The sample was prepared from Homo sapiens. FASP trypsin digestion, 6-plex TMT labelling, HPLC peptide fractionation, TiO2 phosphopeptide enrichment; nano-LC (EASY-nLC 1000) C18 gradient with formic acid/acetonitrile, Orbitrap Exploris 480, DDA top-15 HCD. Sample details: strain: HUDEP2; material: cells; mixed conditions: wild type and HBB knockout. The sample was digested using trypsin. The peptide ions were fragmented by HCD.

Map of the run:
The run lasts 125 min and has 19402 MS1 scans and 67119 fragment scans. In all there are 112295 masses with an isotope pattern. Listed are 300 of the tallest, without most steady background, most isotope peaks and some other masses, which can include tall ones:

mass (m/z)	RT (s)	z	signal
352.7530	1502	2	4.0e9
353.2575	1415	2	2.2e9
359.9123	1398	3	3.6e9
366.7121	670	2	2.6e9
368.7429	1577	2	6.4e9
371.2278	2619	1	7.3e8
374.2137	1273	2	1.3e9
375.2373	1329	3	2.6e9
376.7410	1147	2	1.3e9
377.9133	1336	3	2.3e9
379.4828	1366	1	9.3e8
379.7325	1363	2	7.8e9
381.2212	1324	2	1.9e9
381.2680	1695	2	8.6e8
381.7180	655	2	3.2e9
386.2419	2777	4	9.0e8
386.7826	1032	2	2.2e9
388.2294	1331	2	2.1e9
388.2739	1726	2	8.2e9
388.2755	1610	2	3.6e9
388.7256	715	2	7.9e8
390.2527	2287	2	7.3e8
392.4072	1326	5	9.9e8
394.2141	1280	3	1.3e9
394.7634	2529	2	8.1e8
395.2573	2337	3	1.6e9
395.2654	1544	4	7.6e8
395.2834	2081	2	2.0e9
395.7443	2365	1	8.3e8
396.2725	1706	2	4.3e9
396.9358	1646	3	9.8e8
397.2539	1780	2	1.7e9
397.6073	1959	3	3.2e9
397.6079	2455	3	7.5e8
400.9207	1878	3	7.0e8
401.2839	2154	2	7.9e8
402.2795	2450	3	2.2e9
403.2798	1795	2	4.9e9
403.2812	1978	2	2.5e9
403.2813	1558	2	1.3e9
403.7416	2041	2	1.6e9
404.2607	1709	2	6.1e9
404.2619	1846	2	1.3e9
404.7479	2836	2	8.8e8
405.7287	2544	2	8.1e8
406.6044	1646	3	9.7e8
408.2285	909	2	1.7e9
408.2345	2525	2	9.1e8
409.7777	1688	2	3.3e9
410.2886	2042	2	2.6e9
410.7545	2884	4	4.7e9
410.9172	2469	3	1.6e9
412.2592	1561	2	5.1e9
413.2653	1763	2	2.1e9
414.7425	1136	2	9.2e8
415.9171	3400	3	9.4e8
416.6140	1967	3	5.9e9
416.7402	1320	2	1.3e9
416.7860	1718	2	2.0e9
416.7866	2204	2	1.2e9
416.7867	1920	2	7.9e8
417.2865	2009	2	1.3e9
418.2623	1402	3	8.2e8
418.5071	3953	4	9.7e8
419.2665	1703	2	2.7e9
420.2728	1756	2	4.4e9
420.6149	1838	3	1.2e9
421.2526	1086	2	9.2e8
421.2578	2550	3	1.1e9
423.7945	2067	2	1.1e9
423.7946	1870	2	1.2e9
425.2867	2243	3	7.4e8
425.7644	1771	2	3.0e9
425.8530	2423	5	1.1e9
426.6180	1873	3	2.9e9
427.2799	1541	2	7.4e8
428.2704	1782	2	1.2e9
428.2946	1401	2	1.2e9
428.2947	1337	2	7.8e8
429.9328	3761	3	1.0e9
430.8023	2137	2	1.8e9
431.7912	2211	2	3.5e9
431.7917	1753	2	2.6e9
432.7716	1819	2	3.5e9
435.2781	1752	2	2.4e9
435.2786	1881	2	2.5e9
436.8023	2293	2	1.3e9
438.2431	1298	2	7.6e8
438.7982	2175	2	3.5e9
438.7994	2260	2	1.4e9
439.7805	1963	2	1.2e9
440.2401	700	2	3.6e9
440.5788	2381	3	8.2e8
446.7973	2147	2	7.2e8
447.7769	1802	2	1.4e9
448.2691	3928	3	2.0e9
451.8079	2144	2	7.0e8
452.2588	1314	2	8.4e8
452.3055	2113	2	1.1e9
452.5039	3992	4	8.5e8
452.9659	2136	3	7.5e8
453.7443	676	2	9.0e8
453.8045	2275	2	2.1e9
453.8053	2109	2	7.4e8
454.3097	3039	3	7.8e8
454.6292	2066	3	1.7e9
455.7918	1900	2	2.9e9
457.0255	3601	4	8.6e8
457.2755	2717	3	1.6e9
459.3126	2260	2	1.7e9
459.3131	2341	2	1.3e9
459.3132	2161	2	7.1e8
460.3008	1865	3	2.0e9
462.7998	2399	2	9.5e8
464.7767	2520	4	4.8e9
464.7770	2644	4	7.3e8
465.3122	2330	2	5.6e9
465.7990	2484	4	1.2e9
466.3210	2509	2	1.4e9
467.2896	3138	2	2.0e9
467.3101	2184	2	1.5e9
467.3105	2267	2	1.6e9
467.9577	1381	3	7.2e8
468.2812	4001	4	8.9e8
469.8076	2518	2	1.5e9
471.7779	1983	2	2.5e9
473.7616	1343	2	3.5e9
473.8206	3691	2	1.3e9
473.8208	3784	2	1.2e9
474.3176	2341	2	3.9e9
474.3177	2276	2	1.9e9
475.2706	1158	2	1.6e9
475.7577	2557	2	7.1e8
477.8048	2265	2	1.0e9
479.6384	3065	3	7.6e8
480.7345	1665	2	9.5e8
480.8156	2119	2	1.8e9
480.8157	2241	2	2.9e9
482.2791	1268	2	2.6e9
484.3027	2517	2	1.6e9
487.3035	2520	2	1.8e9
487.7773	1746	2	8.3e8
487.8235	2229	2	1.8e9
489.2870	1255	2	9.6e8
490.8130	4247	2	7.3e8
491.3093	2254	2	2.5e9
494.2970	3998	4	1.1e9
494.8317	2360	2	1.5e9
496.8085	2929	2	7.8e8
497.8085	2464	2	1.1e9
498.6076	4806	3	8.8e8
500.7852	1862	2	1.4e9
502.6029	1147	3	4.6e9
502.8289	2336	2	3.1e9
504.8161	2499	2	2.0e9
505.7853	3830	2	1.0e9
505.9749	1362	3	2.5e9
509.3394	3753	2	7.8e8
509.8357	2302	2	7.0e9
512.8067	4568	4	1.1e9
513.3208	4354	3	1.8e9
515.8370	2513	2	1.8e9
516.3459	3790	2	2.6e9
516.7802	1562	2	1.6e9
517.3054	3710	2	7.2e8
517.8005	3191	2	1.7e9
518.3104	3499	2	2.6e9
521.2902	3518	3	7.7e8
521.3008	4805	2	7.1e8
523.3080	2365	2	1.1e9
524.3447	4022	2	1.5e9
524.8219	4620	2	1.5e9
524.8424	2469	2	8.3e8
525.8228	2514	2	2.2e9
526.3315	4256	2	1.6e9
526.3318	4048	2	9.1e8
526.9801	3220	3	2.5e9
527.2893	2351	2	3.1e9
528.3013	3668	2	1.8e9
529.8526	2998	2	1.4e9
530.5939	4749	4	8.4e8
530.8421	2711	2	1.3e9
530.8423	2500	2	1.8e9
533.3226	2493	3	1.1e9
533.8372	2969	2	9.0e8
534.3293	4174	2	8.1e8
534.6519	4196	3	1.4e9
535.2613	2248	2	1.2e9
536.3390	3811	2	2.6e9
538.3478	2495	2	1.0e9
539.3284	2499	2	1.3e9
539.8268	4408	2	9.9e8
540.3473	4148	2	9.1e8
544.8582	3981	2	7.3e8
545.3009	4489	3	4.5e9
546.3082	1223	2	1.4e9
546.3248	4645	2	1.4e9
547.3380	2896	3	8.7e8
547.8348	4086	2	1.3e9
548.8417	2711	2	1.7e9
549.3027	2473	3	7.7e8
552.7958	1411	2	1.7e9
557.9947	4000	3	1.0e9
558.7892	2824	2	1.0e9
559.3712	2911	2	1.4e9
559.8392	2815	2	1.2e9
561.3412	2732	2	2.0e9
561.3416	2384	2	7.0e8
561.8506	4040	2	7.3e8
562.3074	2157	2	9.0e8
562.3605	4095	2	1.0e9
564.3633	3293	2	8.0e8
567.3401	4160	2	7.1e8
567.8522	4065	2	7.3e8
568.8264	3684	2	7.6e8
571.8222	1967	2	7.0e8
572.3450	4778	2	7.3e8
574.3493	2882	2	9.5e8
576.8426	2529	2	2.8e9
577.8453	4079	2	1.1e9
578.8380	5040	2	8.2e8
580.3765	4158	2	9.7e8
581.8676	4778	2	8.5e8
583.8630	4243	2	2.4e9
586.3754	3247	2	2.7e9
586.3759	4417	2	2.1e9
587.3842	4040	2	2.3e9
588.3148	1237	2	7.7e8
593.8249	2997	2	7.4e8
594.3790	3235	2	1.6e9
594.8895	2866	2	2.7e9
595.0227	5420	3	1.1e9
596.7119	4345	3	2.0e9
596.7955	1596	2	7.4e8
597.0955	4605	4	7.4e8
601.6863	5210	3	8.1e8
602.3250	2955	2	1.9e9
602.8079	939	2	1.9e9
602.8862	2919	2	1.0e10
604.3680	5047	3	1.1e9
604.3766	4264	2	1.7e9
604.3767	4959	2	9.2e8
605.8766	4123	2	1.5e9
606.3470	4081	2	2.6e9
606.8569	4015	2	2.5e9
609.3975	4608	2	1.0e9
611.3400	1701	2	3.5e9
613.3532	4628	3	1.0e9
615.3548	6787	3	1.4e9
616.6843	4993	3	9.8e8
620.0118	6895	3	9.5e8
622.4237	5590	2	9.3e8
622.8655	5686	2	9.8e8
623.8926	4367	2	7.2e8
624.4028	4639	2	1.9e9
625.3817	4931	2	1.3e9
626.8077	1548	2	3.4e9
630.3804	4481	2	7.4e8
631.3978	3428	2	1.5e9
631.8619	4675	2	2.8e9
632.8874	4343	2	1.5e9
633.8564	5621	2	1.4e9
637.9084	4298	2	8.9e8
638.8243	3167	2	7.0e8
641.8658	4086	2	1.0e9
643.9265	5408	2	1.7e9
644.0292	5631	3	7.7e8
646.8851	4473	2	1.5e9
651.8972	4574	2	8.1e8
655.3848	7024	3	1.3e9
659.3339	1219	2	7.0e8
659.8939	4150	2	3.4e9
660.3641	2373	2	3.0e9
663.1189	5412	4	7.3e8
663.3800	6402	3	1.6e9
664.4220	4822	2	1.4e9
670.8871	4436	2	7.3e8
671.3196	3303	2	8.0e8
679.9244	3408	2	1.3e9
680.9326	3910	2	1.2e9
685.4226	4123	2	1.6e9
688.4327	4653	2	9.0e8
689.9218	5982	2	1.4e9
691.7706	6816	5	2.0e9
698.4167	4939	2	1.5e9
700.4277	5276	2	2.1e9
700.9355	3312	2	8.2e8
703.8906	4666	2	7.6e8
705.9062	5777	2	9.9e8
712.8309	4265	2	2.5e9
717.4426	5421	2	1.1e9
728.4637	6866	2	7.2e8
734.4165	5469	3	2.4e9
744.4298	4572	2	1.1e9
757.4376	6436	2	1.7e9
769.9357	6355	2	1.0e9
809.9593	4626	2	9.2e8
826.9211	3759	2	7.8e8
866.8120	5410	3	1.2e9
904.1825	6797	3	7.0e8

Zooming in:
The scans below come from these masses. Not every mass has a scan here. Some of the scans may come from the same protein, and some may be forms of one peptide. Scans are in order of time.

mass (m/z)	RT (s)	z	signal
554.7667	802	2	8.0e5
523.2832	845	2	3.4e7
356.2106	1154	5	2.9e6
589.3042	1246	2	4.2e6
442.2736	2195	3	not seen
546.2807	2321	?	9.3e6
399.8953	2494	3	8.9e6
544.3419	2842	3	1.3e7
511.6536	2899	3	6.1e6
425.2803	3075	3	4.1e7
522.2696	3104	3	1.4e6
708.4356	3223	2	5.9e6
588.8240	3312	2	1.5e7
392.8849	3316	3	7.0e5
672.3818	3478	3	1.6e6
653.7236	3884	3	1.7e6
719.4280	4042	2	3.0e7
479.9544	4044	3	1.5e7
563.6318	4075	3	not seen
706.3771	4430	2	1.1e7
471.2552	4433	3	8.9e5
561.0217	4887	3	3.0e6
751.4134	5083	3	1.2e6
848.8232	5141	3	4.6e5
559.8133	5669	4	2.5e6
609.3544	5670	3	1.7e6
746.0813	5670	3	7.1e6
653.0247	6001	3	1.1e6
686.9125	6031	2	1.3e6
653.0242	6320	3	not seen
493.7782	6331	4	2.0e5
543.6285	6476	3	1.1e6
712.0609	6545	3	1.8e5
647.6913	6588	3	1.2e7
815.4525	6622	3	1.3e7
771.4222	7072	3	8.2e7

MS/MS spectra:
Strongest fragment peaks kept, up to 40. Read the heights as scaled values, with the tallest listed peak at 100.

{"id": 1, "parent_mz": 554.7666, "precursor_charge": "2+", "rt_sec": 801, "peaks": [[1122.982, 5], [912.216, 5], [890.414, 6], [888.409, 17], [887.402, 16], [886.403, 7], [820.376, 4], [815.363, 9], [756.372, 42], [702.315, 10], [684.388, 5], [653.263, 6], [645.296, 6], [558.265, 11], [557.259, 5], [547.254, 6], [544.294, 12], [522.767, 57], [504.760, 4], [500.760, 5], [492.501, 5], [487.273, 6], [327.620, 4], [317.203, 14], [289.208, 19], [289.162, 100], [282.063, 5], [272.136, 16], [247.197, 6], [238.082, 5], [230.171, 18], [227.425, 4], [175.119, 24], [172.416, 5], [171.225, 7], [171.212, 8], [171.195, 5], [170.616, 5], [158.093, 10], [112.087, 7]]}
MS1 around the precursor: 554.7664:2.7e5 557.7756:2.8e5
Sequence: (+229.16)-SM(+15.99)SGPDNR (near certain)
Labelled peaks:
112.09: imm(R-17)
158.09: y1-17
175.12: y1
230.17: cleaved tag
272.14: y2-17
289.16: y2
289.21: a1
317.20: b1
487.27: b3-64
522.77: precursor-64^2
544.29: b4-64
558.27: y5
645.30: y6
756.37: b6-64
820.38: b6

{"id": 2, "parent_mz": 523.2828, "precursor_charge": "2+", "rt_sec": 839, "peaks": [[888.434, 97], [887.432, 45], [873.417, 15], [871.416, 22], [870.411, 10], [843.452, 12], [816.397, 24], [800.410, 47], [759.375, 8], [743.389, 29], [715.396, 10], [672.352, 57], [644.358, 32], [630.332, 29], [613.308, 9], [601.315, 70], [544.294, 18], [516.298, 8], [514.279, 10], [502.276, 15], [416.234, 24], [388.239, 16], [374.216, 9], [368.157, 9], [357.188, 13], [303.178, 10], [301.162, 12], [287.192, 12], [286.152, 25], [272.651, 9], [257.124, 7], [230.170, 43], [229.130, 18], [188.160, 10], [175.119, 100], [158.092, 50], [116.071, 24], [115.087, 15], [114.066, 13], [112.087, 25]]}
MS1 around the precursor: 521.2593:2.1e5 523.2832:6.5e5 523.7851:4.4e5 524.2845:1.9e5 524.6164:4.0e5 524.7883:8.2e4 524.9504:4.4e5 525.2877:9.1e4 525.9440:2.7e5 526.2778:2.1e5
Sequence: (+229.16)-GEQGAAGAR (near certain)
Labelled peaks:
112.09: imm(R-17)
158.09: y1-17
175.12: y1
229.13: y2-17
230.17: cleaved tag
257.12: int(QGA)
286.15: y3-17
287.19: b1
303.18: y3
357.19: y4-17
374.22: y4
388.24: a2
416.23: b2
502.28: y6
514.28: precursor-18^2
516.30: a3
544.29: b3
601.32: b4
613.31: y7-17
630.33: y7
644.36: a5
672.35: b5
715.40: a6
743.39: b6
759.38: y8
800.41: b7

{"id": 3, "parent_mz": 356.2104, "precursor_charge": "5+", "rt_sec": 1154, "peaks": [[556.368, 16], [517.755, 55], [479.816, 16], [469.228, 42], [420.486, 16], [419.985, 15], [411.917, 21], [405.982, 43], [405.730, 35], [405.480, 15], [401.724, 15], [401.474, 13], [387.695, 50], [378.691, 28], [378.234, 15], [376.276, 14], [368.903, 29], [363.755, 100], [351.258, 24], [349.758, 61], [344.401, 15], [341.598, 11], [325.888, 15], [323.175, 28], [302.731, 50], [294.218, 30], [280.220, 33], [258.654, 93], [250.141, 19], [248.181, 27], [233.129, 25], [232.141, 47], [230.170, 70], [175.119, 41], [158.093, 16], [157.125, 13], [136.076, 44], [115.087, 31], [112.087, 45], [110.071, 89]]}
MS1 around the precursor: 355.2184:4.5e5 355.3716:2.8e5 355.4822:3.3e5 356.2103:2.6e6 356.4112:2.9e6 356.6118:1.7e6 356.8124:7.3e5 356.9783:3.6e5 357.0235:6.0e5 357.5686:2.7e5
Sequence: unidentified

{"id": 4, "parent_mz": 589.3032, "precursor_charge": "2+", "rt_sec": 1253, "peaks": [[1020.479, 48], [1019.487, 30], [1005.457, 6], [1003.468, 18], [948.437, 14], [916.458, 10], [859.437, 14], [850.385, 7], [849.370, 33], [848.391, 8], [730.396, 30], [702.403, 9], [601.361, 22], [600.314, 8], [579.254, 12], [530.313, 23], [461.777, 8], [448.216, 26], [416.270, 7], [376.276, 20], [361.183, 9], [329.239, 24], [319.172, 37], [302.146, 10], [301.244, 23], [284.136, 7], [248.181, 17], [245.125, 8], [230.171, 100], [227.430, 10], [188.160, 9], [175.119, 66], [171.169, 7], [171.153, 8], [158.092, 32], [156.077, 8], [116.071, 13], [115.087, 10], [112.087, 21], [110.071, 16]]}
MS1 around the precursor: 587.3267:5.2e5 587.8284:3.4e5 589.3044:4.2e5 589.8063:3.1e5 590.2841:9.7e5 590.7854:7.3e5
Sequence: (+229.16)-VSNAEEGSR (near certain)
Labelled peaks:
112.09: imm(R-17)
158.09: y1-17
175.12: y1
230.17: cleaved tag
245.13: y2-17
301.24: a1
302.15: y3-17
319.17: y3
329.24: b1
416.27: b2
448.22: y4
530.31: b3
702.40: a5
730.40: b5
849.37: y8
859.44: b6
916.46: b7

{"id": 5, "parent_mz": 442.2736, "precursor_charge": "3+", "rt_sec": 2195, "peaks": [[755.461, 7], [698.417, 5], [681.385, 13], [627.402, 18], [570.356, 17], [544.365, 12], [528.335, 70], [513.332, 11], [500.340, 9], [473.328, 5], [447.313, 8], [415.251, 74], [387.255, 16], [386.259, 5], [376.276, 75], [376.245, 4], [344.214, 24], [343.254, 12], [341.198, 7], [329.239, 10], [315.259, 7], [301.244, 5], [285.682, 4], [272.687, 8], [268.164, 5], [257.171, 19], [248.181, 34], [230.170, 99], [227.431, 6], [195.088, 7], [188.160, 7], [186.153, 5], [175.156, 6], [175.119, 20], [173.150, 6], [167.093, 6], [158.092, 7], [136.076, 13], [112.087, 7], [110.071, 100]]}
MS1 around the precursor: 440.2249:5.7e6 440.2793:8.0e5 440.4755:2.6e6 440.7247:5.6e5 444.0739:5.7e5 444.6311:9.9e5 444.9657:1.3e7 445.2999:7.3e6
Sequence: (+229.16)-NALVQGHK(+229.16) (near certain)
Labelled peaks:
110.07: imm(H)
167.09: int(GH-28)
195.09: int(GH)
230.17: cleaved tag
257.17: y2^2
285.68: y3^2
341.20: y4-17^2
344.21: b1
376.28: y1
387.26: a2
415.25: b2
500.34: a3
513.33: y2
528.34: b3
570.36: y3
627.40: b4
681.39: y4-17
698.42: y4
755.46: b5

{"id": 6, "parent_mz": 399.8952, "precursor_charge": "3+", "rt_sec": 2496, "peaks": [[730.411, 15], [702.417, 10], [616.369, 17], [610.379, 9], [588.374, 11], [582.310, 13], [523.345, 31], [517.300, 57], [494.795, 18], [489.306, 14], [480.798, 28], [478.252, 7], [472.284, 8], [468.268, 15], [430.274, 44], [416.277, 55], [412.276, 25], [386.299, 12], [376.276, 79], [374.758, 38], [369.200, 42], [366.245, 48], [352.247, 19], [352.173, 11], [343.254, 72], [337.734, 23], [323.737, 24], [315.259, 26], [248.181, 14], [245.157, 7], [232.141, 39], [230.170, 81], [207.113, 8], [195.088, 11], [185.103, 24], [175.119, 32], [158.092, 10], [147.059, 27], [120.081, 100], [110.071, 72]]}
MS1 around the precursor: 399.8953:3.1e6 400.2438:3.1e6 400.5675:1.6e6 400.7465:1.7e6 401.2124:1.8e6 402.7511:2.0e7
Sequence: [+229.1629]-IC[+71.0371]VNVHGR (very likely)
Labelled peaks:
110.07: imm(H)
158.09: y1-17
175.12: y1
185.10: y3^2
230.17: cleaved tag
232.14: y2
315.26: a1
343.25: b1
352.17: y3-17
369.20: y3
468.27: y4
489.31: a2
517.30: b2
582.31: y5
588.37: a3
616.37: b3
702.42: a4
730.41: b4

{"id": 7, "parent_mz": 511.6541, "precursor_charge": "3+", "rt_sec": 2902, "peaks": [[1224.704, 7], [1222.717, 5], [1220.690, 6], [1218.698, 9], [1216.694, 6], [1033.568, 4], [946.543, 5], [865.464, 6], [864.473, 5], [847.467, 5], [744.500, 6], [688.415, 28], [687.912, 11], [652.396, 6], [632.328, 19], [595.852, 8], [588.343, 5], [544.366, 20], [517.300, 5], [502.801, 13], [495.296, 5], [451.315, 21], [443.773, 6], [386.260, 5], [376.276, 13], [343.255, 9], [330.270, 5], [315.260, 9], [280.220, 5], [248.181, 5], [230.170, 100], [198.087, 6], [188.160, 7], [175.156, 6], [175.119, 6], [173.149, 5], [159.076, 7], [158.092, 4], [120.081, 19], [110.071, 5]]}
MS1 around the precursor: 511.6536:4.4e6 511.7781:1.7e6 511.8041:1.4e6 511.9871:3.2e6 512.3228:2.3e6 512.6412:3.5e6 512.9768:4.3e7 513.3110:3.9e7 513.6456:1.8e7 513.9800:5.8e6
Sequence: [+229.1629]-IC[+71.0371]DK[+229.1629]PAK[+229.1629] (very likely)
Labelled peaks:
230.17: cleaved tag
315.26: a1
343.26: b1
376.28: y1
451.32: y4^2
495.30: b4^2
517.30: b2
544.37: y3
595.85: y6^2
632.33: b3

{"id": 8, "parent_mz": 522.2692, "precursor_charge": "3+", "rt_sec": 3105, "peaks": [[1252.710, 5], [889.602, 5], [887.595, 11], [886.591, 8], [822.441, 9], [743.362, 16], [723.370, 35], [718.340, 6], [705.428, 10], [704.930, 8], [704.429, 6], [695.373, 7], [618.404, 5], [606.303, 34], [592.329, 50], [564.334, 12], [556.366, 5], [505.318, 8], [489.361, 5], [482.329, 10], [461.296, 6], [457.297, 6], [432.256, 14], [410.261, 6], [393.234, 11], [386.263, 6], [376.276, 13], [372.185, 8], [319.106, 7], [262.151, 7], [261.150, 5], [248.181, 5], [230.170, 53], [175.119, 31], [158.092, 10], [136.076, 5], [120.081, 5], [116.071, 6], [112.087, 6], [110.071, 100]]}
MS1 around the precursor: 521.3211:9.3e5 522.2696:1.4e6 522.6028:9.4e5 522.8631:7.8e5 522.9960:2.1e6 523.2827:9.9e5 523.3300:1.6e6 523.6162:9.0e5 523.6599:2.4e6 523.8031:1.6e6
Sequence: [+229.1629]-YQAMVHC[+71.0371]GSIR (very likely)
Labelled peaks:
110.07: imm(H)
112.09: imm(R-17)
136.08: imm(Y)
158.09: y1-17
175.12: y1
230.17: cleaved tag
319.11: int(C[+71.0371]GS)
372.19: y6^2
393.23: b1
432.26: y4
564.33: a3
592.33: b3
606.30: y5
695.37: a4
723.37: b4
743.36: y6
822.44: b5

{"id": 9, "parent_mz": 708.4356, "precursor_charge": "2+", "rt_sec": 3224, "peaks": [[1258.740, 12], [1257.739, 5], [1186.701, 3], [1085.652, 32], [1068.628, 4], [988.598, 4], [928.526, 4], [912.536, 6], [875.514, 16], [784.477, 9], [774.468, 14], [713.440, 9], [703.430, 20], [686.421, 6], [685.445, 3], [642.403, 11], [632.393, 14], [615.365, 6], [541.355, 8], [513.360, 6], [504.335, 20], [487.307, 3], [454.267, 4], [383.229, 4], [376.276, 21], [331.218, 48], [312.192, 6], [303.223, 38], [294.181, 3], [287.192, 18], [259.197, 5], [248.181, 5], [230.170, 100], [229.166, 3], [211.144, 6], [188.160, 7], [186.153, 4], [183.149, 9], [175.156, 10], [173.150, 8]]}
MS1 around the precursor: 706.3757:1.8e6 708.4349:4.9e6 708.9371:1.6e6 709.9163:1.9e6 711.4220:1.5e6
Sequence: (+229.16)-TPLTAAQQK(+229.16) (near certain)
Labelled peaks:
183.15: int(PL-28)
211.14: int(PL)
230.17: cleaved tag
294.18: int(PLT-18)
303.22: a1
312.19: int(PLT)
331.22: b1
376.28: y1
383.23: int(PLTA)
454.27: int(PLTAA)
487.31: y2-17
504.34: y2
513.36: a3
541.36: b3
615.37: y3-17
632.39: y3
642.40: b4
685.45: a5
703.43: y4
713.44: b5
774.47: y5
784.48: b6
875.51: y6
912.54: b7
988.60: y7
1068.63: y8-17
1085.65: y8

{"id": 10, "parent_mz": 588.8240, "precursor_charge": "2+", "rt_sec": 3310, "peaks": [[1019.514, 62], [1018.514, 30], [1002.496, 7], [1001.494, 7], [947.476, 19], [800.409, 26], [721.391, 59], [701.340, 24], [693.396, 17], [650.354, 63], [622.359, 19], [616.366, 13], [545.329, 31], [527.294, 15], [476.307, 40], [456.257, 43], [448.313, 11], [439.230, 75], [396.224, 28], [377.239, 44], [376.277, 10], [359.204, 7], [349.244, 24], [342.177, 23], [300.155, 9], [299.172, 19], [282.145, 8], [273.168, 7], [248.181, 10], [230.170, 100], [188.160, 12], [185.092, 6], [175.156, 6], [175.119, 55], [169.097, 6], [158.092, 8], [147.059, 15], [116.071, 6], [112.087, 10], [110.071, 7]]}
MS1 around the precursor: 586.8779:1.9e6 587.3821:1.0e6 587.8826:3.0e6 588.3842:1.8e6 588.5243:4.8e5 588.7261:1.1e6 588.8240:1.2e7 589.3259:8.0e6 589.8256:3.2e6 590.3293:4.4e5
Sequence: [+229.1629]-FVC[+71.0371]APPSR (very likely)
Labelled peaks:
112.09: imm(R-17)
158.09: y1-17
169.10: int(AP)
175.12: y1
185.09: int(PS)
230.17: cleaved tag
282.15: int(PPS)
342.18: y3-17
349.24: a1
359.20: y3
377.24: b1
439.23: y4-17
448.31: a2
456.26: y4
476.31: b2
527.29: y5
622.36: a3
650.35: b3
693.40: a4
701.34: y6
721.39: b4
800.41: y7

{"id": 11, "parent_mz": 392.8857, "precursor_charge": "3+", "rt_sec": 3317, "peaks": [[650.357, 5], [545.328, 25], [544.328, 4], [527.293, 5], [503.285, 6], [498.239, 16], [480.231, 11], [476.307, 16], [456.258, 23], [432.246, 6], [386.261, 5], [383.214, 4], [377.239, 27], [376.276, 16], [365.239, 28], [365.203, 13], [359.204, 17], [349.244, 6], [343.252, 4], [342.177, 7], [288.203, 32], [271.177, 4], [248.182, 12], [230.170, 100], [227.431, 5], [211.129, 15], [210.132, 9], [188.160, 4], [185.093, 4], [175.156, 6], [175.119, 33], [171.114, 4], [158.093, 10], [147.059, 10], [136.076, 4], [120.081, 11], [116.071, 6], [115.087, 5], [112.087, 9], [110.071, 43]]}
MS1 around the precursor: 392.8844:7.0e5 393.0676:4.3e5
Same neutral mass as scan 10, in a different charge state and at about the same time. Recurring here: scan 10's b1, b2, b3, y1, y3, y4 and y5.
Sequence: [+229.1629]-FVC[+71.0371]APPSR (very likely)
Labelled peaks:
112.09: imm(R-17)
120.08: imm(F)
158.09: y1-17
175.12: y1
230.17: cleaved tag
342.18: y3-17
349.24: a1
359.20: y3
377.24: b1
456.26: y4
476.31: b2
527.29: y5
650.36: b3

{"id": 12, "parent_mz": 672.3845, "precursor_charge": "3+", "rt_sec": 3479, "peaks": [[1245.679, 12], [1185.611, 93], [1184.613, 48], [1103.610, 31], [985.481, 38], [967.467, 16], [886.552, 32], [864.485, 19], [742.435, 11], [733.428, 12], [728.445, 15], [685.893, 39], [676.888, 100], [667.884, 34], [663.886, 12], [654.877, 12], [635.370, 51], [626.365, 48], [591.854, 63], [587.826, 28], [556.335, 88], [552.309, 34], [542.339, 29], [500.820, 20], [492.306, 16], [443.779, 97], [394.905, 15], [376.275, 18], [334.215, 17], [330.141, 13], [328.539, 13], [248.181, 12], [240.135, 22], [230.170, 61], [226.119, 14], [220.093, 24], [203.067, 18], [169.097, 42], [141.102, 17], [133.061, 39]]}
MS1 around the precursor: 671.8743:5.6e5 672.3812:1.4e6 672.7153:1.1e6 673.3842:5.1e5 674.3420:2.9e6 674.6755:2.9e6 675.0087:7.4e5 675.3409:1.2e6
Sequence: (+229.16)-K(+229.16)GAGNPQASTLALQSN (near certain)
Labelled peaks:
133.06: y1
203.07: y2-17
220.09: y2
226.12: int(PQ)
230.17: cleaved tag
330.14: y3-18
443.78: b5^2
492.31: b6^2
556.34: b7^2
591.85: b8^2
626.37: b9-18^2
635.37: b9^2
676.89: b10-18^2
685.89: b10^2
733.43: b11-18^2
742.44: b11^2
886.55: b5

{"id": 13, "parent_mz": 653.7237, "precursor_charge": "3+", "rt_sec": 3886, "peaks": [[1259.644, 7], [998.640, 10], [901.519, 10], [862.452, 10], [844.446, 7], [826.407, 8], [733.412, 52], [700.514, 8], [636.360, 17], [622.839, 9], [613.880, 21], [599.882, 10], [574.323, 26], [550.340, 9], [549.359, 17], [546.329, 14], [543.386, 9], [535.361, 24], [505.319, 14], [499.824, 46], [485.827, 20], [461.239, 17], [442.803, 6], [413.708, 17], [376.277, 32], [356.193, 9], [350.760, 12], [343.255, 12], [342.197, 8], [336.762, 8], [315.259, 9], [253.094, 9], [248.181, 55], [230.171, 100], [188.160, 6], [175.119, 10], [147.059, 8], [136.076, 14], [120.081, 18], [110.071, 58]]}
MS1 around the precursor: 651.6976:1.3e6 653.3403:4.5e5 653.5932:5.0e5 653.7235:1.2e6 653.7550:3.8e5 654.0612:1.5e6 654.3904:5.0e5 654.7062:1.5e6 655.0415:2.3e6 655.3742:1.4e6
Sequence: (+229.16)-IK(+229.16)PSNVEPMEK(+229.16) (near certain)
Labelled peaks:
230.17: cleaved tag
315.26: a1
343.26: b1
350.76: b2^2
376.28: y1
442.80: b4^2
499.82: b5^2
505.32: y2
549.36: b6^2
613.88: b7^2
636.36: y3
700.51: b2
733.41: y4
844.45: y5-18
862.45: y5
998.64: b5
1259.64: y9

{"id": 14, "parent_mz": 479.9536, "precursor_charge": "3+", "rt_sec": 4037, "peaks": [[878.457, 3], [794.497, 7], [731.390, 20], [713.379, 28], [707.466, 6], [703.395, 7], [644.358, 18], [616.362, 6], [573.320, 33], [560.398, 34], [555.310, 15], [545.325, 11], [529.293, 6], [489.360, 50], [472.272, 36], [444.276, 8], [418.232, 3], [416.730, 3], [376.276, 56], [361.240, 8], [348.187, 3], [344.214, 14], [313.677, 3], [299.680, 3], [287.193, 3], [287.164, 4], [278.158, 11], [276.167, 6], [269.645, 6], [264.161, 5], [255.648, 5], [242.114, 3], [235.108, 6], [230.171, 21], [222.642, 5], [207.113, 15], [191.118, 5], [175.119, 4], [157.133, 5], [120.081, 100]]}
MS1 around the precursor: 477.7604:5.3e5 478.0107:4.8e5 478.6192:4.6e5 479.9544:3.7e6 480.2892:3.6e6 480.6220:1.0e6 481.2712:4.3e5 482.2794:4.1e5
Sequence: (+229.16)-GGQTASFALK(+229.16) (near certain)
Labelled peaks:
120.08: imm(F)
207.11: int(SF-28)
230.17: cleaved tag
235.11: int(SF)
287.19: b1
344.21: b2
376.28: y1
444.28: a3
472.27: b3
489.36: y2
545.33: a4
555.31: b4-18
560.40: y3
573.32: b4
616.36: a5
644.36: b5
703.40: a6
707.47: y4
713.38: b6-18
731.39: b6
794.50: y5
878.46: b7

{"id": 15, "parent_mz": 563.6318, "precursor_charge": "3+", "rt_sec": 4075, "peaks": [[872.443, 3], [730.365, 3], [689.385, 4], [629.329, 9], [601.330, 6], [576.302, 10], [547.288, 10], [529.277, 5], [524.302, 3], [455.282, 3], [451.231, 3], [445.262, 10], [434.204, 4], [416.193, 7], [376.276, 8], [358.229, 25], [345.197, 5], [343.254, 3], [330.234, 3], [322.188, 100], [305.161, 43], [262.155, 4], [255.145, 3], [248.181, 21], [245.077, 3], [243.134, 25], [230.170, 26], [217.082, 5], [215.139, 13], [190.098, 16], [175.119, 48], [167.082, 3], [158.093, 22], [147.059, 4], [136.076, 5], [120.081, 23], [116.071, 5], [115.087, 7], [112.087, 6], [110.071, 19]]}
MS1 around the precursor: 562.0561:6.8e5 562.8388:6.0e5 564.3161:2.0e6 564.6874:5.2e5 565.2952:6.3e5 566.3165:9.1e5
Sequence: [+229.1629]-SQMLQAAC[+71.0371]NVAPR (very likely)
Labelled peaks:
112.09: imm(R-17)
158.09: y1-17
175.12: y1
230.17: cleaved tag
255.15: y2-17
445.26: b2
576.30: b3
689.39: b4
730.37: y6
872.44: y8

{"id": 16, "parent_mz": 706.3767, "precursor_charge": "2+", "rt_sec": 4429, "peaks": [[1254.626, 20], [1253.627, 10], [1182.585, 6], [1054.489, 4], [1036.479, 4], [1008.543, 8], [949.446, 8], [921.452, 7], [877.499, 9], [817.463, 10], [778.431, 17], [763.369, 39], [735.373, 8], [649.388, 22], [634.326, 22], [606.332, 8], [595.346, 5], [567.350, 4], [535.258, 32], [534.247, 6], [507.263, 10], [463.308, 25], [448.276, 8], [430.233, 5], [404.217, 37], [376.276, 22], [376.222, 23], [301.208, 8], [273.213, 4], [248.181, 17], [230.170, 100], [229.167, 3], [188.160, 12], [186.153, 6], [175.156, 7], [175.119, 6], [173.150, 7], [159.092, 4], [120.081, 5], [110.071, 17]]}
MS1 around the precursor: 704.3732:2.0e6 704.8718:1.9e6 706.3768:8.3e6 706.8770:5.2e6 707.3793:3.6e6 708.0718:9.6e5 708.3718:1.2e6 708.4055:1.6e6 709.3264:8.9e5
Sequence: [+229.1629]-C[+71.0371]MVEWSK[+229.1629] (very likely)
Labelled peaks:
159.09: imm(W)
230.17: cleaved tag
376.22: a1
376.28: y1
404.22: b1
463.31: y2
507.26: a2
535.26: b2
606.33: a3
634.33: b3
649.39: y3
735.37: a4
763.37: b4
778.43: y4
877.50: y5
921.45: a5
949.45: b5
1008.54: y6
1036.48: b6

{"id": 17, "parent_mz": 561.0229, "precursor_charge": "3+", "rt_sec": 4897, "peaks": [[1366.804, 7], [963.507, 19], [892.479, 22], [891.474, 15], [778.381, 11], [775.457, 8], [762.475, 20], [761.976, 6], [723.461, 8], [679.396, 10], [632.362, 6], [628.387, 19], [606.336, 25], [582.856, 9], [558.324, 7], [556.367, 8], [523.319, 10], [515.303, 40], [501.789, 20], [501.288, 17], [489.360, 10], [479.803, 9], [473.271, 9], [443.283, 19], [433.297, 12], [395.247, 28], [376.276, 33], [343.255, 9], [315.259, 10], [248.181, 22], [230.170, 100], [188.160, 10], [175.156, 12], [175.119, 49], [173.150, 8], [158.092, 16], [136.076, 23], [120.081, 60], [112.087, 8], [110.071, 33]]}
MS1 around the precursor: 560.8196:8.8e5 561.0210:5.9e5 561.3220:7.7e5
Sequence: (+229.16)-EK(+229.16)LESFIK(+229.16) (very likely)
Labelled peaks:
120.08: imm(F)
230.17: cleaved tag
376.28: y1
479.80: b4^2
489.36: y2
523.32: b5^2
723.46: y4
Probably co-isolated: (+229.16)-IGDLFNGR (2+), giving y1 175.12, b3 515.30, y5 606.34, b4 628.39, b5 775.46, y7 778.38

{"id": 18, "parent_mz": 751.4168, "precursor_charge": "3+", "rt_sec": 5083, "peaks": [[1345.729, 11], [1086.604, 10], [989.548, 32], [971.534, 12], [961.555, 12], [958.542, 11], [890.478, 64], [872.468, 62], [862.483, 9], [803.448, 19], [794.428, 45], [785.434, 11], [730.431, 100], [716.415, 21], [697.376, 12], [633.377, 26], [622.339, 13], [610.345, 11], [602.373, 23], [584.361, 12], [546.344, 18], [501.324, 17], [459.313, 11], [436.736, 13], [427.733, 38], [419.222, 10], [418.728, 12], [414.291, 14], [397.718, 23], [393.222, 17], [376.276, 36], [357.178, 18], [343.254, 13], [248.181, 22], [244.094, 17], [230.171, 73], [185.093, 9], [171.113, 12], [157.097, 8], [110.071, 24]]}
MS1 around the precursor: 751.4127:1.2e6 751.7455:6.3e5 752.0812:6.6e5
Sequence: (+229.16)-LASTNSSVLGADLPSSM(+15.99)K(+229.16) (very likely)
Labelled peaks:
157.10: int(PS-28)
171.11: int(LG)
185.09: int(PS)
230.17: cleaved tag
244.09: int(GAD)
343.25: b1
357.18: int(LGAD)
376.28: y1
397.72: y5^2
414.29: b2
459.31: y2-64
501.32: b3
546.34: y3-64
584.36: b4-18
602.37: b4
610.35: y3
633.38: y4-64
697.38: y4
716.42: b5
730.43: y5-64
785.43: b6-18
794.43: y5
803.45: b6
862.48: a7
872.47: b7-18
890.48: b7
958.54: y7-64
961.56: a8
971.53: b8-18
989.55: b8
1086.60: y9-64
1345.73: b12

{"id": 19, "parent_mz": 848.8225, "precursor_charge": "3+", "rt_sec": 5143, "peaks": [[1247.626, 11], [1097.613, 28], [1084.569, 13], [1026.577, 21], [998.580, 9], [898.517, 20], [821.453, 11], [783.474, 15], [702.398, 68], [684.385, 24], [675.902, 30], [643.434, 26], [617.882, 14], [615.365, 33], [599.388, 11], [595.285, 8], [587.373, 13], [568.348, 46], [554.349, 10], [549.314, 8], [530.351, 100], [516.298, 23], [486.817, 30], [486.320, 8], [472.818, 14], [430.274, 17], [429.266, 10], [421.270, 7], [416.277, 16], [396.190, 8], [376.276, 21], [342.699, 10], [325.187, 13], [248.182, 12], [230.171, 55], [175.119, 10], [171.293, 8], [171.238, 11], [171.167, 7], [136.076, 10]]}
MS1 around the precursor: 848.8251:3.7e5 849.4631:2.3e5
Sequence: (+229.16)-AQSVSPVQAPPPGGSAQLLPGK(+229.16) (near certain)
Labelled peaks:
230.17: cleaved tag
325.19: int(PVQ)
376.28: y1
396.19: int(PPGGS)
429.27: b2
516.30: b3
530.35: y3
587.37: a4
615.37: b4
643.43: y4
675.90: y12^2
684.39: b5-18
702.40: b5
898.52: b7
998.58: a8
1026.58: b8
1097.61: b9

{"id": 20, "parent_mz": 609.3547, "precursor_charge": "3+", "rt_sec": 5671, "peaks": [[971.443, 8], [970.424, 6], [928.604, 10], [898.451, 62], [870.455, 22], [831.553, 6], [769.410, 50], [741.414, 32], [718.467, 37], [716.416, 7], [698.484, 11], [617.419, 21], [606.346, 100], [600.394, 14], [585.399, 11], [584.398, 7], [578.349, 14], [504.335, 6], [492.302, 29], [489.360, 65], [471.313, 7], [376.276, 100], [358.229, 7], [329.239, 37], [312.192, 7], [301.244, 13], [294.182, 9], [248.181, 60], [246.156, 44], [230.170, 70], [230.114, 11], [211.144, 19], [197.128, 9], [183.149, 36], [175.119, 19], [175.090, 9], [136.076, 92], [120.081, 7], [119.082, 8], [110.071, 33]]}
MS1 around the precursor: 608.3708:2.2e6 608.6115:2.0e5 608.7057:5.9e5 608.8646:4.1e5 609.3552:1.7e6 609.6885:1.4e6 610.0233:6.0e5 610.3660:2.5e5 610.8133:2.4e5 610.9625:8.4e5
Sequence: (+229.16)-VYNYEPLTQLK(+229.16) (near certain)
Labelled peaks:
136.08: imm(Y)
183.15: int(PL-28)
211.14: int(PL)
230.11: int(TQ)
230.17: cleaved tag
294.18: int(PLT-18)
301.24: a1
312.19: int(PLT)
329.24: b1
376.28: y1
489.36: y2
492.30: b2
578.35: a3
600.39: y3-17
606.35: b3
617.42: y3
718.47: y4
741.41: a4
769.41: b4
831.55: y5
870.46: a5
898.45: b5
928.60: y6

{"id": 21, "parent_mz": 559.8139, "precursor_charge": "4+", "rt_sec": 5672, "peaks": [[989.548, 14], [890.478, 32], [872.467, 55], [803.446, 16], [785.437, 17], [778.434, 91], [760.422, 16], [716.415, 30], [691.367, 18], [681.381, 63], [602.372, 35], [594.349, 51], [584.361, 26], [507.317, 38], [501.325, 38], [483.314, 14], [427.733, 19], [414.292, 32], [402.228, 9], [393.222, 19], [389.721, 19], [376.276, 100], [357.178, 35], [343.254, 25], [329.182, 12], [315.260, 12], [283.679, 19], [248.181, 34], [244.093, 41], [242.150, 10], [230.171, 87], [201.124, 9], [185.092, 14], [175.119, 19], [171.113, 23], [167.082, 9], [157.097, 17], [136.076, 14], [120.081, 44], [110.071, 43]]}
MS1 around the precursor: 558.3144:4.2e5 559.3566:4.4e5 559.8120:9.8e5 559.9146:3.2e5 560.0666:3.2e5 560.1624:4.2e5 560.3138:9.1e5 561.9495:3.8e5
Against scan 18, the neutral mass is about 16.00 Da lighter. Recurring here: that scan's b2, b3, b4, b5, b6, b7, b8 and y1. Shifted by that mass, divided by the ion's charge: scan 18's y3 to 594.35, y4 to 681.38, y5 to 778.43, y5^2 to 389.72.
Sequence: (+229.16)-LASTNSSVLGADLPSSMK(+229.16) (near certain)
Labelled peaks:
157.10: int(PS-28)
167.08: int(PS-18)
171.11: int(LG)
185.09: int(PS)
230.17: cleaved tag
242.15: int(LGA)
244.09: int(GAD)
315.26: a1
343.25: b1
357.18: int(LGAD)
376.28: y1
389.72: y5^2
414.29: b2
483.31: b3-18
501.33: b3
507.32: y2
584.36: b4-18
594.35: y3
602.37: b4
681.38: y4
716.42: b5
760.42: y5-18
778.43: y5
785.44: b6-18
803.45: b6
872.47: b7-18
890.48: b7
989.55: b8

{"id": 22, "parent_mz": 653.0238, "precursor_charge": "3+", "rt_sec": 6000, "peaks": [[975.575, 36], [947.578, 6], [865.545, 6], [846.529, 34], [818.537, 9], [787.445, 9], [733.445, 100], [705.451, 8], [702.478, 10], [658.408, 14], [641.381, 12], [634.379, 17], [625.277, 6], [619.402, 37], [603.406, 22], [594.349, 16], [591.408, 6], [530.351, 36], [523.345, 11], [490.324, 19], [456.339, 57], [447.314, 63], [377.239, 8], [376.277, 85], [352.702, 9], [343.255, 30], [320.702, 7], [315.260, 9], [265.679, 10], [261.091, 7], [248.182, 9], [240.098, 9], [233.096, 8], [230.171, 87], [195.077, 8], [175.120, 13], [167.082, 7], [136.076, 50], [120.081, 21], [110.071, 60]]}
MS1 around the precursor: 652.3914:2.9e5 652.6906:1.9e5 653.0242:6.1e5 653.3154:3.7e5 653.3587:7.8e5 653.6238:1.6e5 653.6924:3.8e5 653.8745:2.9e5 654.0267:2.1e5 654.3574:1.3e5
Sequence: (+229.16)-LLYNLEMEQM(+15.99)AK(+229.16) (near certain)
Labelled peaks:
136.08: imm(Y)
230.17: cleaved tag
233.10: int(EM-28)
261.09: int(EM)
315.26: a1
343.26: b1
376.28: y1
447.31: y2
456.34: b2
530.35: y3-64
591.41: a3
594.35: y3
619.40: b3
658.41: y4-64
705.45: a4
733.45: b4
818.54: a5
846.53: b5
947.58: a6
975.58: b6

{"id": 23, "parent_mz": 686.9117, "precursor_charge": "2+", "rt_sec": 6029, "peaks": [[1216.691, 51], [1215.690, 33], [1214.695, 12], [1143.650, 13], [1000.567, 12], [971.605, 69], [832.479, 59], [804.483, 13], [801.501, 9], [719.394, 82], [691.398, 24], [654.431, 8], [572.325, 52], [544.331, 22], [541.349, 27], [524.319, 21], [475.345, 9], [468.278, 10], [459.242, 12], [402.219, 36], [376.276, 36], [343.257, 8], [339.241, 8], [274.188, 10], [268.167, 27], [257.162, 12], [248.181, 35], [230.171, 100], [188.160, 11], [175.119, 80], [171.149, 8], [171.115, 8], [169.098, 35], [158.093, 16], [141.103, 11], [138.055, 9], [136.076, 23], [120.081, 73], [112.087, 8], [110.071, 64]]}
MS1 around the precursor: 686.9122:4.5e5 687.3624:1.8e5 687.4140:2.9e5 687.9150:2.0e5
Sequence: (+229.16)-GDGLFLPAVVR (near certain)
Labelled peaks:
112.09: imm(R-17)
120.08: imm(F)
141.10: int(PA-28)
158.09: y1-17
169.10: int(PA)
171.12: int(GL)
175.12: y1
230.17: cleaved tag
257.16: y2-17
268.17: int(PAV)
274.19: y2
402.22: b2
459.24: b3
524.32: y5-17
541.35: y5
544.33: a4
572.33: b4
654.43: y6
691.40: a5
719.39: b5
801.50: y7
804.48: a6
832.48: b6
971.61: y9
1000.57: b8

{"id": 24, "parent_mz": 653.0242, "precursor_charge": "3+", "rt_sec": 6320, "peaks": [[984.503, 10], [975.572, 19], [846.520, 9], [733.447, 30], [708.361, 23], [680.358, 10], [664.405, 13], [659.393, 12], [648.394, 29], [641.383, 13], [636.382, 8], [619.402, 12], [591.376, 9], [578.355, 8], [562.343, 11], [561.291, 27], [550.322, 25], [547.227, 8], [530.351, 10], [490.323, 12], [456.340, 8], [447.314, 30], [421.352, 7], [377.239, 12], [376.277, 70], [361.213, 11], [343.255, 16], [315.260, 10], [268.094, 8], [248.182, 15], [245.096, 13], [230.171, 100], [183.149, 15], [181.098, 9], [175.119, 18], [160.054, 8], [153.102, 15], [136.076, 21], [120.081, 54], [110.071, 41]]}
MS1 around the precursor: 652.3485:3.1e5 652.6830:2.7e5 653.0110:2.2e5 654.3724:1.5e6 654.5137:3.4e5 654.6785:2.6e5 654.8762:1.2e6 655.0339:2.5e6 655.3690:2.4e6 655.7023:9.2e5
The same precursor as scan 22, but 5 min later. A modification may sit on another residue here, which would move the fragments between the two sites. Shared peaks include that scan's b1, b2, b3, b4, b6, y1 and y2.
Sequence: (+229.16)-LLYNLEM(+15.99)EQMAK(+229.16) (very likely)
Labelled peaks:
136.08: imm(Y)
230.17: cleaved tag
315.26: a1
343.26: b1
376.28: y1
447.31: y2
456.34: b2
578.36: y3
619.40: b3
733.45: b4
975.57: b6

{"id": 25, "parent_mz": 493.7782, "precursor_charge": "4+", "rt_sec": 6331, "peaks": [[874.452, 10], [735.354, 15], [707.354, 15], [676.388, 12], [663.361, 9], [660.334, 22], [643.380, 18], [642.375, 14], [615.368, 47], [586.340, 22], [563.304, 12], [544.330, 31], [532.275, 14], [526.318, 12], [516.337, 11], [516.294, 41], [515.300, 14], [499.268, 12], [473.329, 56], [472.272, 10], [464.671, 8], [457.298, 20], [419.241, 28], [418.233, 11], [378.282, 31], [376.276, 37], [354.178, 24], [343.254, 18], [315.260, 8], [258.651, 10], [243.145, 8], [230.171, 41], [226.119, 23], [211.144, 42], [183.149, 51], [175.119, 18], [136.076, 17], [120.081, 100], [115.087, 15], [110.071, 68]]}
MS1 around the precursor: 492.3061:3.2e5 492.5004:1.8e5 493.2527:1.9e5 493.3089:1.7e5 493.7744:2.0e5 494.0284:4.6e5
Sequence: (+229.16)-INSAPQQIEVFPPFR (near certain)
Labelled peaks:
120.08: imm(F)
175.12: y1
230.17: cleaved tag
258.65: y4^2
315.26: a1
343.25: b1
354.18: int(PQQ)
419.24: y3
457.30: b2
499.27: y4-17
516.29: y4
516.34: a3
526.32: b3-18
544.33: b3
615.37: b4
663.36: y5
874.45: y7-17

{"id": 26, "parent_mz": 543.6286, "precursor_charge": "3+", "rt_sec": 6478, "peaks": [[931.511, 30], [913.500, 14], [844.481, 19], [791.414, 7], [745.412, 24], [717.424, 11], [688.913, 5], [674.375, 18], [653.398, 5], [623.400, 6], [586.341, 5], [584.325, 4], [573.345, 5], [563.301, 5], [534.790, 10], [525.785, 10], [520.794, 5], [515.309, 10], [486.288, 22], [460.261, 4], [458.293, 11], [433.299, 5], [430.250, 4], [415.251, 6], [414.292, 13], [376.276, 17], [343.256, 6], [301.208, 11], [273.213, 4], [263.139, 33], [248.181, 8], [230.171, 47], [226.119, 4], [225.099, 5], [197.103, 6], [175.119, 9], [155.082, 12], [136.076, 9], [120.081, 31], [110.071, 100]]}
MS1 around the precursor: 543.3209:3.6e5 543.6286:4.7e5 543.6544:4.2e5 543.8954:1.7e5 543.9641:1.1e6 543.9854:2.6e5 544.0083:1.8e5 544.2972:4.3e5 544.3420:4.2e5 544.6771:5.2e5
Sequence: (+229.16)-ALMEAVSHVQAPF (near certain)
Labelled peaks:
110.07: imm(H)
120.08: imm(F)
197.10: int(SH-28)
225.10: int(SH)
230.17: cleaved tag
263.14: y2
273.21: a1
301.21: b1
414.29: b2
525.79: b8-18^2
534.79: b8^2
584.33: b9^2
674.38: b4
745.41: b5
844.48: b6
913.50: b7-18
931.51: b7

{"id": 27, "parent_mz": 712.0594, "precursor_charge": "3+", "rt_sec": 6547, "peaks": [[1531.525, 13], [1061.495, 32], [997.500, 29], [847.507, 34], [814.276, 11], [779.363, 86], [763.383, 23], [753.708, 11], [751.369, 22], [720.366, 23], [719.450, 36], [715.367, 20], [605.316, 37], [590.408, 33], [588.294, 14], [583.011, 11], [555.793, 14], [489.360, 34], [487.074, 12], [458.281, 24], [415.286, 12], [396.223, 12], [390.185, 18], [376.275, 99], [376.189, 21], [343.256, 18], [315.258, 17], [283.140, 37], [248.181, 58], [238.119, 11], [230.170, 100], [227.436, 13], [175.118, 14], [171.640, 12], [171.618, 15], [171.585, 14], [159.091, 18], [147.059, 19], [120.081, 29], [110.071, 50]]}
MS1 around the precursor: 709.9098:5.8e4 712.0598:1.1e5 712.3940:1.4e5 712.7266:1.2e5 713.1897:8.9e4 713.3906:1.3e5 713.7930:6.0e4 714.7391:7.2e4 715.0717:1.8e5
Sequence: [+229.1629]-IDM[+15.9949]C[+71.0371]PANILQETLK[+229.1629] (very likely)
Labelled peaks:
230.17: cleaved tag
283.14: int(PAN)
315.26: a1
343.26: b1
376.28: y1
396.22: int(PANI)
458.28: b2
489.36: y2
590.41: y3
605.32: b3
715.37: b4-64
719.45: y4
751.37: a4
779.36: b4
847.51: y5
997.50: b7-64
1061.50: b7

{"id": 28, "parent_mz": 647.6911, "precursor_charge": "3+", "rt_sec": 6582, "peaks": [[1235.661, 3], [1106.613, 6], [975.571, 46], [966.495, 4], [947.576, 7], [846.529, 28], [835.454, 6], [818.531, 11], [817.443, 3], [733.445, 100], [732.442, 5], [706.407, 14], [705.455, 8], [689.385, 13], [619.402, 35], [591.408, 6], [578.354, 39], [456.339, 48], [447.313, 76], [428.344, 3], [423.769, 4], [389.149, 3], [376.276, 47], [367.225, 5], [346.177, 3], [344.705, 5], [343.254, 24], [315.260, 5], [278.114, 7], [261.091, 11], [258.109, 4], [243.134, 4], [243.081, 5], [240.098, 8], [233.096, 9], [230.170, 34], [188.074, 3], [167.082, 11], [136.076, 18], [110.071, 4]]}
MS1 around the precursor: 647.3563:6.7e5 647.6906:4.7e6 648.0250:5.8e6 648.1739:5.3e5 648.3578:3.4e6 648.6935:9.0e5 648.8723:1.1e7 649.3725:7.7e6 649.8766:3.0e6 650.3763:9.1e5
Against scan 22, the neutral mass is about 16.00 Da lighter. The peaks in common include scan 22's b1, b2, b3, b4, b5, b6, y1 and y2. Moved by the same mass: that scan's y3 to 578.35.
Sequence: (+229.16)-LLYNLEMEQMAK(+229.16) (near certain)
Labelled peaks:
136.08: imm(Y)
230.17: cleaved tag
233.10: int(EM-28)
240.10: int(EQ-18)
243.08: int(EM-18)
243.13: int(LE)
258.11: int(EQ)
261.09: int(EM)
278.11: int(YN)
315.26: a1
343.25: b1
376.28: y1
389.15: int(MEQ)
428.34: a2
447.31: y2
456.34: b2
578.35: y3
591.41: a3
619.40: b3
689.39: y4-17
705.46: a4
706.41: y4
733.45: b4
817.44: y5-18
818.53: a5
835.45: y5
846.53: b5
947.58: a6
966.50: y6
975.57: b6
1106.61: b7
1235.66: b8

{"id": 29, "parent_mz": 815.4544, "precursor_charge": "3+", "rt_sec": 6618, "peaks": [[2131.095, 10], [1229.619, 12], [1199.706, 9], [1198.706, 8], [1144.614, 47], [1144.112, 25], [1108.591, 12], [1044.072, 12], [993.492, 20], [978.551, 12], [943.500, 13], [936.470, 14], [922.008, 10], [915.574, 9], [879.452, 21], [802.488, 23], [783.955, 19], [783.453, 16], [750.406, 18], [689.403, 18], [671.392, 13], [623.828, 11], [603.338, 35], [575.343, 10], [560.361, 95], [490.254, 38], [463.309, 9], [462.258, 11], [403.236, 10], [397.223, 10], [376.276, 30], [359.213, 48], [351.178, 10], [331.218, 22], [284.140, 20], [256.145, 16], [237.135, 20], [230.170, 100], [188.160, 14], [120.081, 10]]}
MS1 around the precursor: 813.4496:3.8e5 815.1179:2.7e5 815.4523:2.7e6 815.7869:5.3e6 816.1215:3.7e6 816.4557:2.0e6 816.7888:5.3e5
Sequence: (+229.16)-EMLFEGGPRPWILEPSK(+229.16) (near certain)
Labelled peaks:
120.08: imm(F)
230.17: cleaved tag
256.15: int(PW-28)
284.14: int(PW)
331.22: a1
359.21: b1
376.28: y1
397.22: int(PWI)
462.26: a2
463.31: y2
490.25: b2
560.36: y3
575.34: a3
603.34: b3
623.83: b9^2
671.39: y4-18
689.40: y4
750.41: b4
783.45: y12^2
783.96: y12^2+i
802.49: y5
879.45: b5
915.57: y6
936.47: b6
993.49: b7
1198.71: y8
1199.71: y8+i
1229.62: b9-17

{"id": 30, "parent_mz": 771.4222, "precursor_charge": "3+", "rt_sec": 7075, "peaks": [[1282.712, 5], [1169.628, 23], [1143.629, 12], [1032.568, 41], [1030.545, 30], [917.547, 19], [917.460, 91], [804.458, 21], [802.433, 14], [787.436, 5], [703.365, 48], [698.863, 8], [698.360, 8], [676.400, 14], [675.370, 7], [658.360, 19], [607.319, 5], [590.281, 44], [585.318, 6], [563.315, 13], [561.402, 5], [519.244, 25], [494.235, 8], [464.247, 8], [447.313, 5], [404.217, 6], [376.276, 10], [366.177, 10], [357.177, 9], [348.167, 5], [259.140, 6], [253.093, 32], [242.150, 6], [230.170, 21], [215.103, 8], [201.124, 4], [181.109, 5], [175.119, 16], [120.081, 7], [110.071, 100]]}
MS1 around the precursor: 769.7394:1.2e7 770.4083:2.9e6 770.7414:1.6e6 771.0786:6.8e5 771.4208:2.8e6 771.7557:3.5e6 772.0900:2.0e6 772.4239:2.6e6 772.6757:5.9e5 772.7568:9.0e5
Sequence: [+229.1629]-C[+71.0371]DAIVDLIHDIQIVSTTR (very likely)
Labelled peaks:
110.07: imm(H)
175.12: y1
215.10: int(VD)
230.17: cleaved tag
242.15: int(IQ)
253.09: int(HD)
259.14: y2-17
357.18: int(DIQ)
366.18: int(IHD)
404.22: b1
464.25: y4
494.24: int(HDIQ)
519.24: b2
563.32: y5
585.32: y10^2
590.28: b3
675.37: a4
676.40: y6
698.36: b10^2
698.86: b10^2+i
703.37: b4
787.44: y7-17
802.43: b5
804.46: y7
917.46: b6
917.55: y8
1030.55: b7
1032.57: y9
1143.63: b8
1169.63: y10
1282.71: y11

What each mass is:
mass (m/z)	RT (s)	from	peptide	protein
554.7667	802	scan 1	(+229.16)-SM(+15.99)SGPDNR	EWSR1
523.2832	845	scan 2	(+229.16)-GEQGAAGAR	AMDHD2
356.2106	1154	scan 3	unassigned	-
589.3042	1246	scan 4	(+229.16)-VSNAEEGSR	MCM8
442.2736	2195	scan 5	(+229.16)-NALVQGHK(+229.16)	JMJD6
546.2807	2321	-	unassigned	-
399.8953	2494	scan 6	[+229.1629]-IC[+71.0371]VNVHGR	KIF13B
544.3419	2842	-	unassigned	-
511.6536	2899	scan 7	[+229.1629]-IC[+71.0371]DK[+229.1629]PAK[+229.1629]	KIF13B
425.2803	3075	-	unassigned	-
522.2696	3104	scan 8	[+229.1629]-YQAMVHC[+71.0371]GSIR	GTPBP1
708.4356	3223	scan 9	(+229.16)-TPLTAAQQK(+229.16)	CIC
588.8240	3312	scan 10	[+229.1629]-FVC[+71.0371]APPSR	NUP210
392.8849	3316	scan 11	[+229.1629]-FVC[+71.0371]APPSR	NUP210
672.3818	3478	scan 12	(+229.16)-K(+229.16)GAGNPQASTLALQSN	TCOF1
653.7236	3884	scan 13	(+229.16)-IK(+229.16)PSNVEPMEK(+229.16)	GNL3
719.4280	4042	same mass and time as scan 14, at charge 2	(+229.16)-GGQTASFALK(+229.16)	GTPBP1
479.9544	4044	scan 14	(+229.16)-GGQTASFALK(+229.16)	GTPBP1
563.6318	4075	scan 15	[+229.1629]-SQMLQAAC[+71.0371]NVAPR	MCM8
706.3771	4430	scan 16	[+229.1629]-C[+71.0371]MVEWSK[+229.1629]	ARFGEF1 (or a close relative)
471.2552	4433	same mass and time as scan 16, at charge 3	[+229.1629]-C[+71.0371]MVEWSK[+229.1629]	ARFGEF1 (or a close relative)
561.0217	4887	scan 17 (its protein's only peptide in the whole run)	(+229.16)-EK(+229.16)LESFIK(+229.16)	PCMTD1 (rests on one peptide)
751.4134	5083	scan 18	(+229.16)-LASTNSSVLGADLPSSM(+15.99)K(+229.16)	TCOF1
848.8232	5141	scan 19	(+229.16)-AQSVSPVQAPPPGGSAQLLPGK(+229.16)	CIC
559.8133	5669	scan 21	(+229.16)-LASTNSSVLGADLPSSMK(+229.16)	TCOF1
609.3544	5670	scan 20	(+229.16)-VYNYEPLTQLK(+229.16)	MCM8
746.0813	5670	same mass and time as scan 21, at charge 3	(+229.16)-LASTNSSVLGADLPSSMK(+229.16)	TCOF1
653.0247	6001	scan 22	(+229.16)-LLYNLEMEQM(+15.99)AK(+229.16)	ARFGEF1 (or a close relative)
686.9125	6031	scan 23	(+229.16)-GDGLFLPAVVR	CIC
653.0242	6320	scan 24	(+229.16)-LLYNLEM(+15.99)EQMAK(+229.16)	ARFGEF1 (or a close relative)
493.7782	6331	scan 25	(+229.16)-INSAPQQIEVFPPFR	NUP210
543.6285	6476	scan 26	(+229.16)-ALMEAVSHVQAPF	ARFGEF1
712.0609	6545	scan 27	[+229.1629]-IDM[+15.9949]C[+71.0371]PANILQETLK[+229.1629]	GTPBP1
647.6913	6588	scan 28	(+229.16)-LLYNLEMEQMAK(+229.16)	ARFGEF1 (or a close relative)
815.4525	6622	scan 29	(+229.16)-EMLFEGGPRPWILEPSK(+229.16)	NUP210
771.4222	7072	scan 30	[+229.1629]-C[+71.0371]DAIVDLIHDIQIVSTTR	NUP210

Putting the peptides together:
- Scans 4, 15 and 20: 3 peptides of DNA helicase MCM8 (MCM8, Q9UJA3). These scans cover residues 198-208, 337-345 and 461-473 of its 840 residues.
- Scans 6 and 7: 2 peptides of Kinesin-like protein KIF13B (KIF13B, Q9NQT8). These scans cover residues 1271-1278 and 1528-1534 of its 1826 residues.
- Scans 8, 14 and 27: 3 peptides of GTP-binding protein 1 (GTPBP1, O00178). These scans cover residues 310-323, 457-466 and 509-519 of its 669 residues.
- Scans 9, 19 and 23: 3 peptides of Protein capicua homolog (CIC, Q96RK0). These scans cover residues 212-222, 472-480 and 1809-1830 of its 2517 residues.
- Scans 10, 11, 25, 29 and 30: 4 peptides of Nuclear pore membrane glycoprotein 210 (NUP210, Q8TEM1). These scans cover residues 109-126, 661-677, 744-751 and 1068-1082 of its 1887 residues.
- Scans 12, 18 and 21: 2 peptides of Treacle protein (TCOF1, Q13428). These scans cover residues 105-122 and 1279-1294 of its 1488 residues.
- Scans 16, 22, 24, 26 and 28: 3 peptides of Brefeldin A-inhibited guanine nucleotide-exchange protein 1 (ARFGEF1, Q9Y6D6). These scans cover residues 622-628, 909-920 and 924-936 of its 1849 residues. 2 of the peptides could also come from a close relative.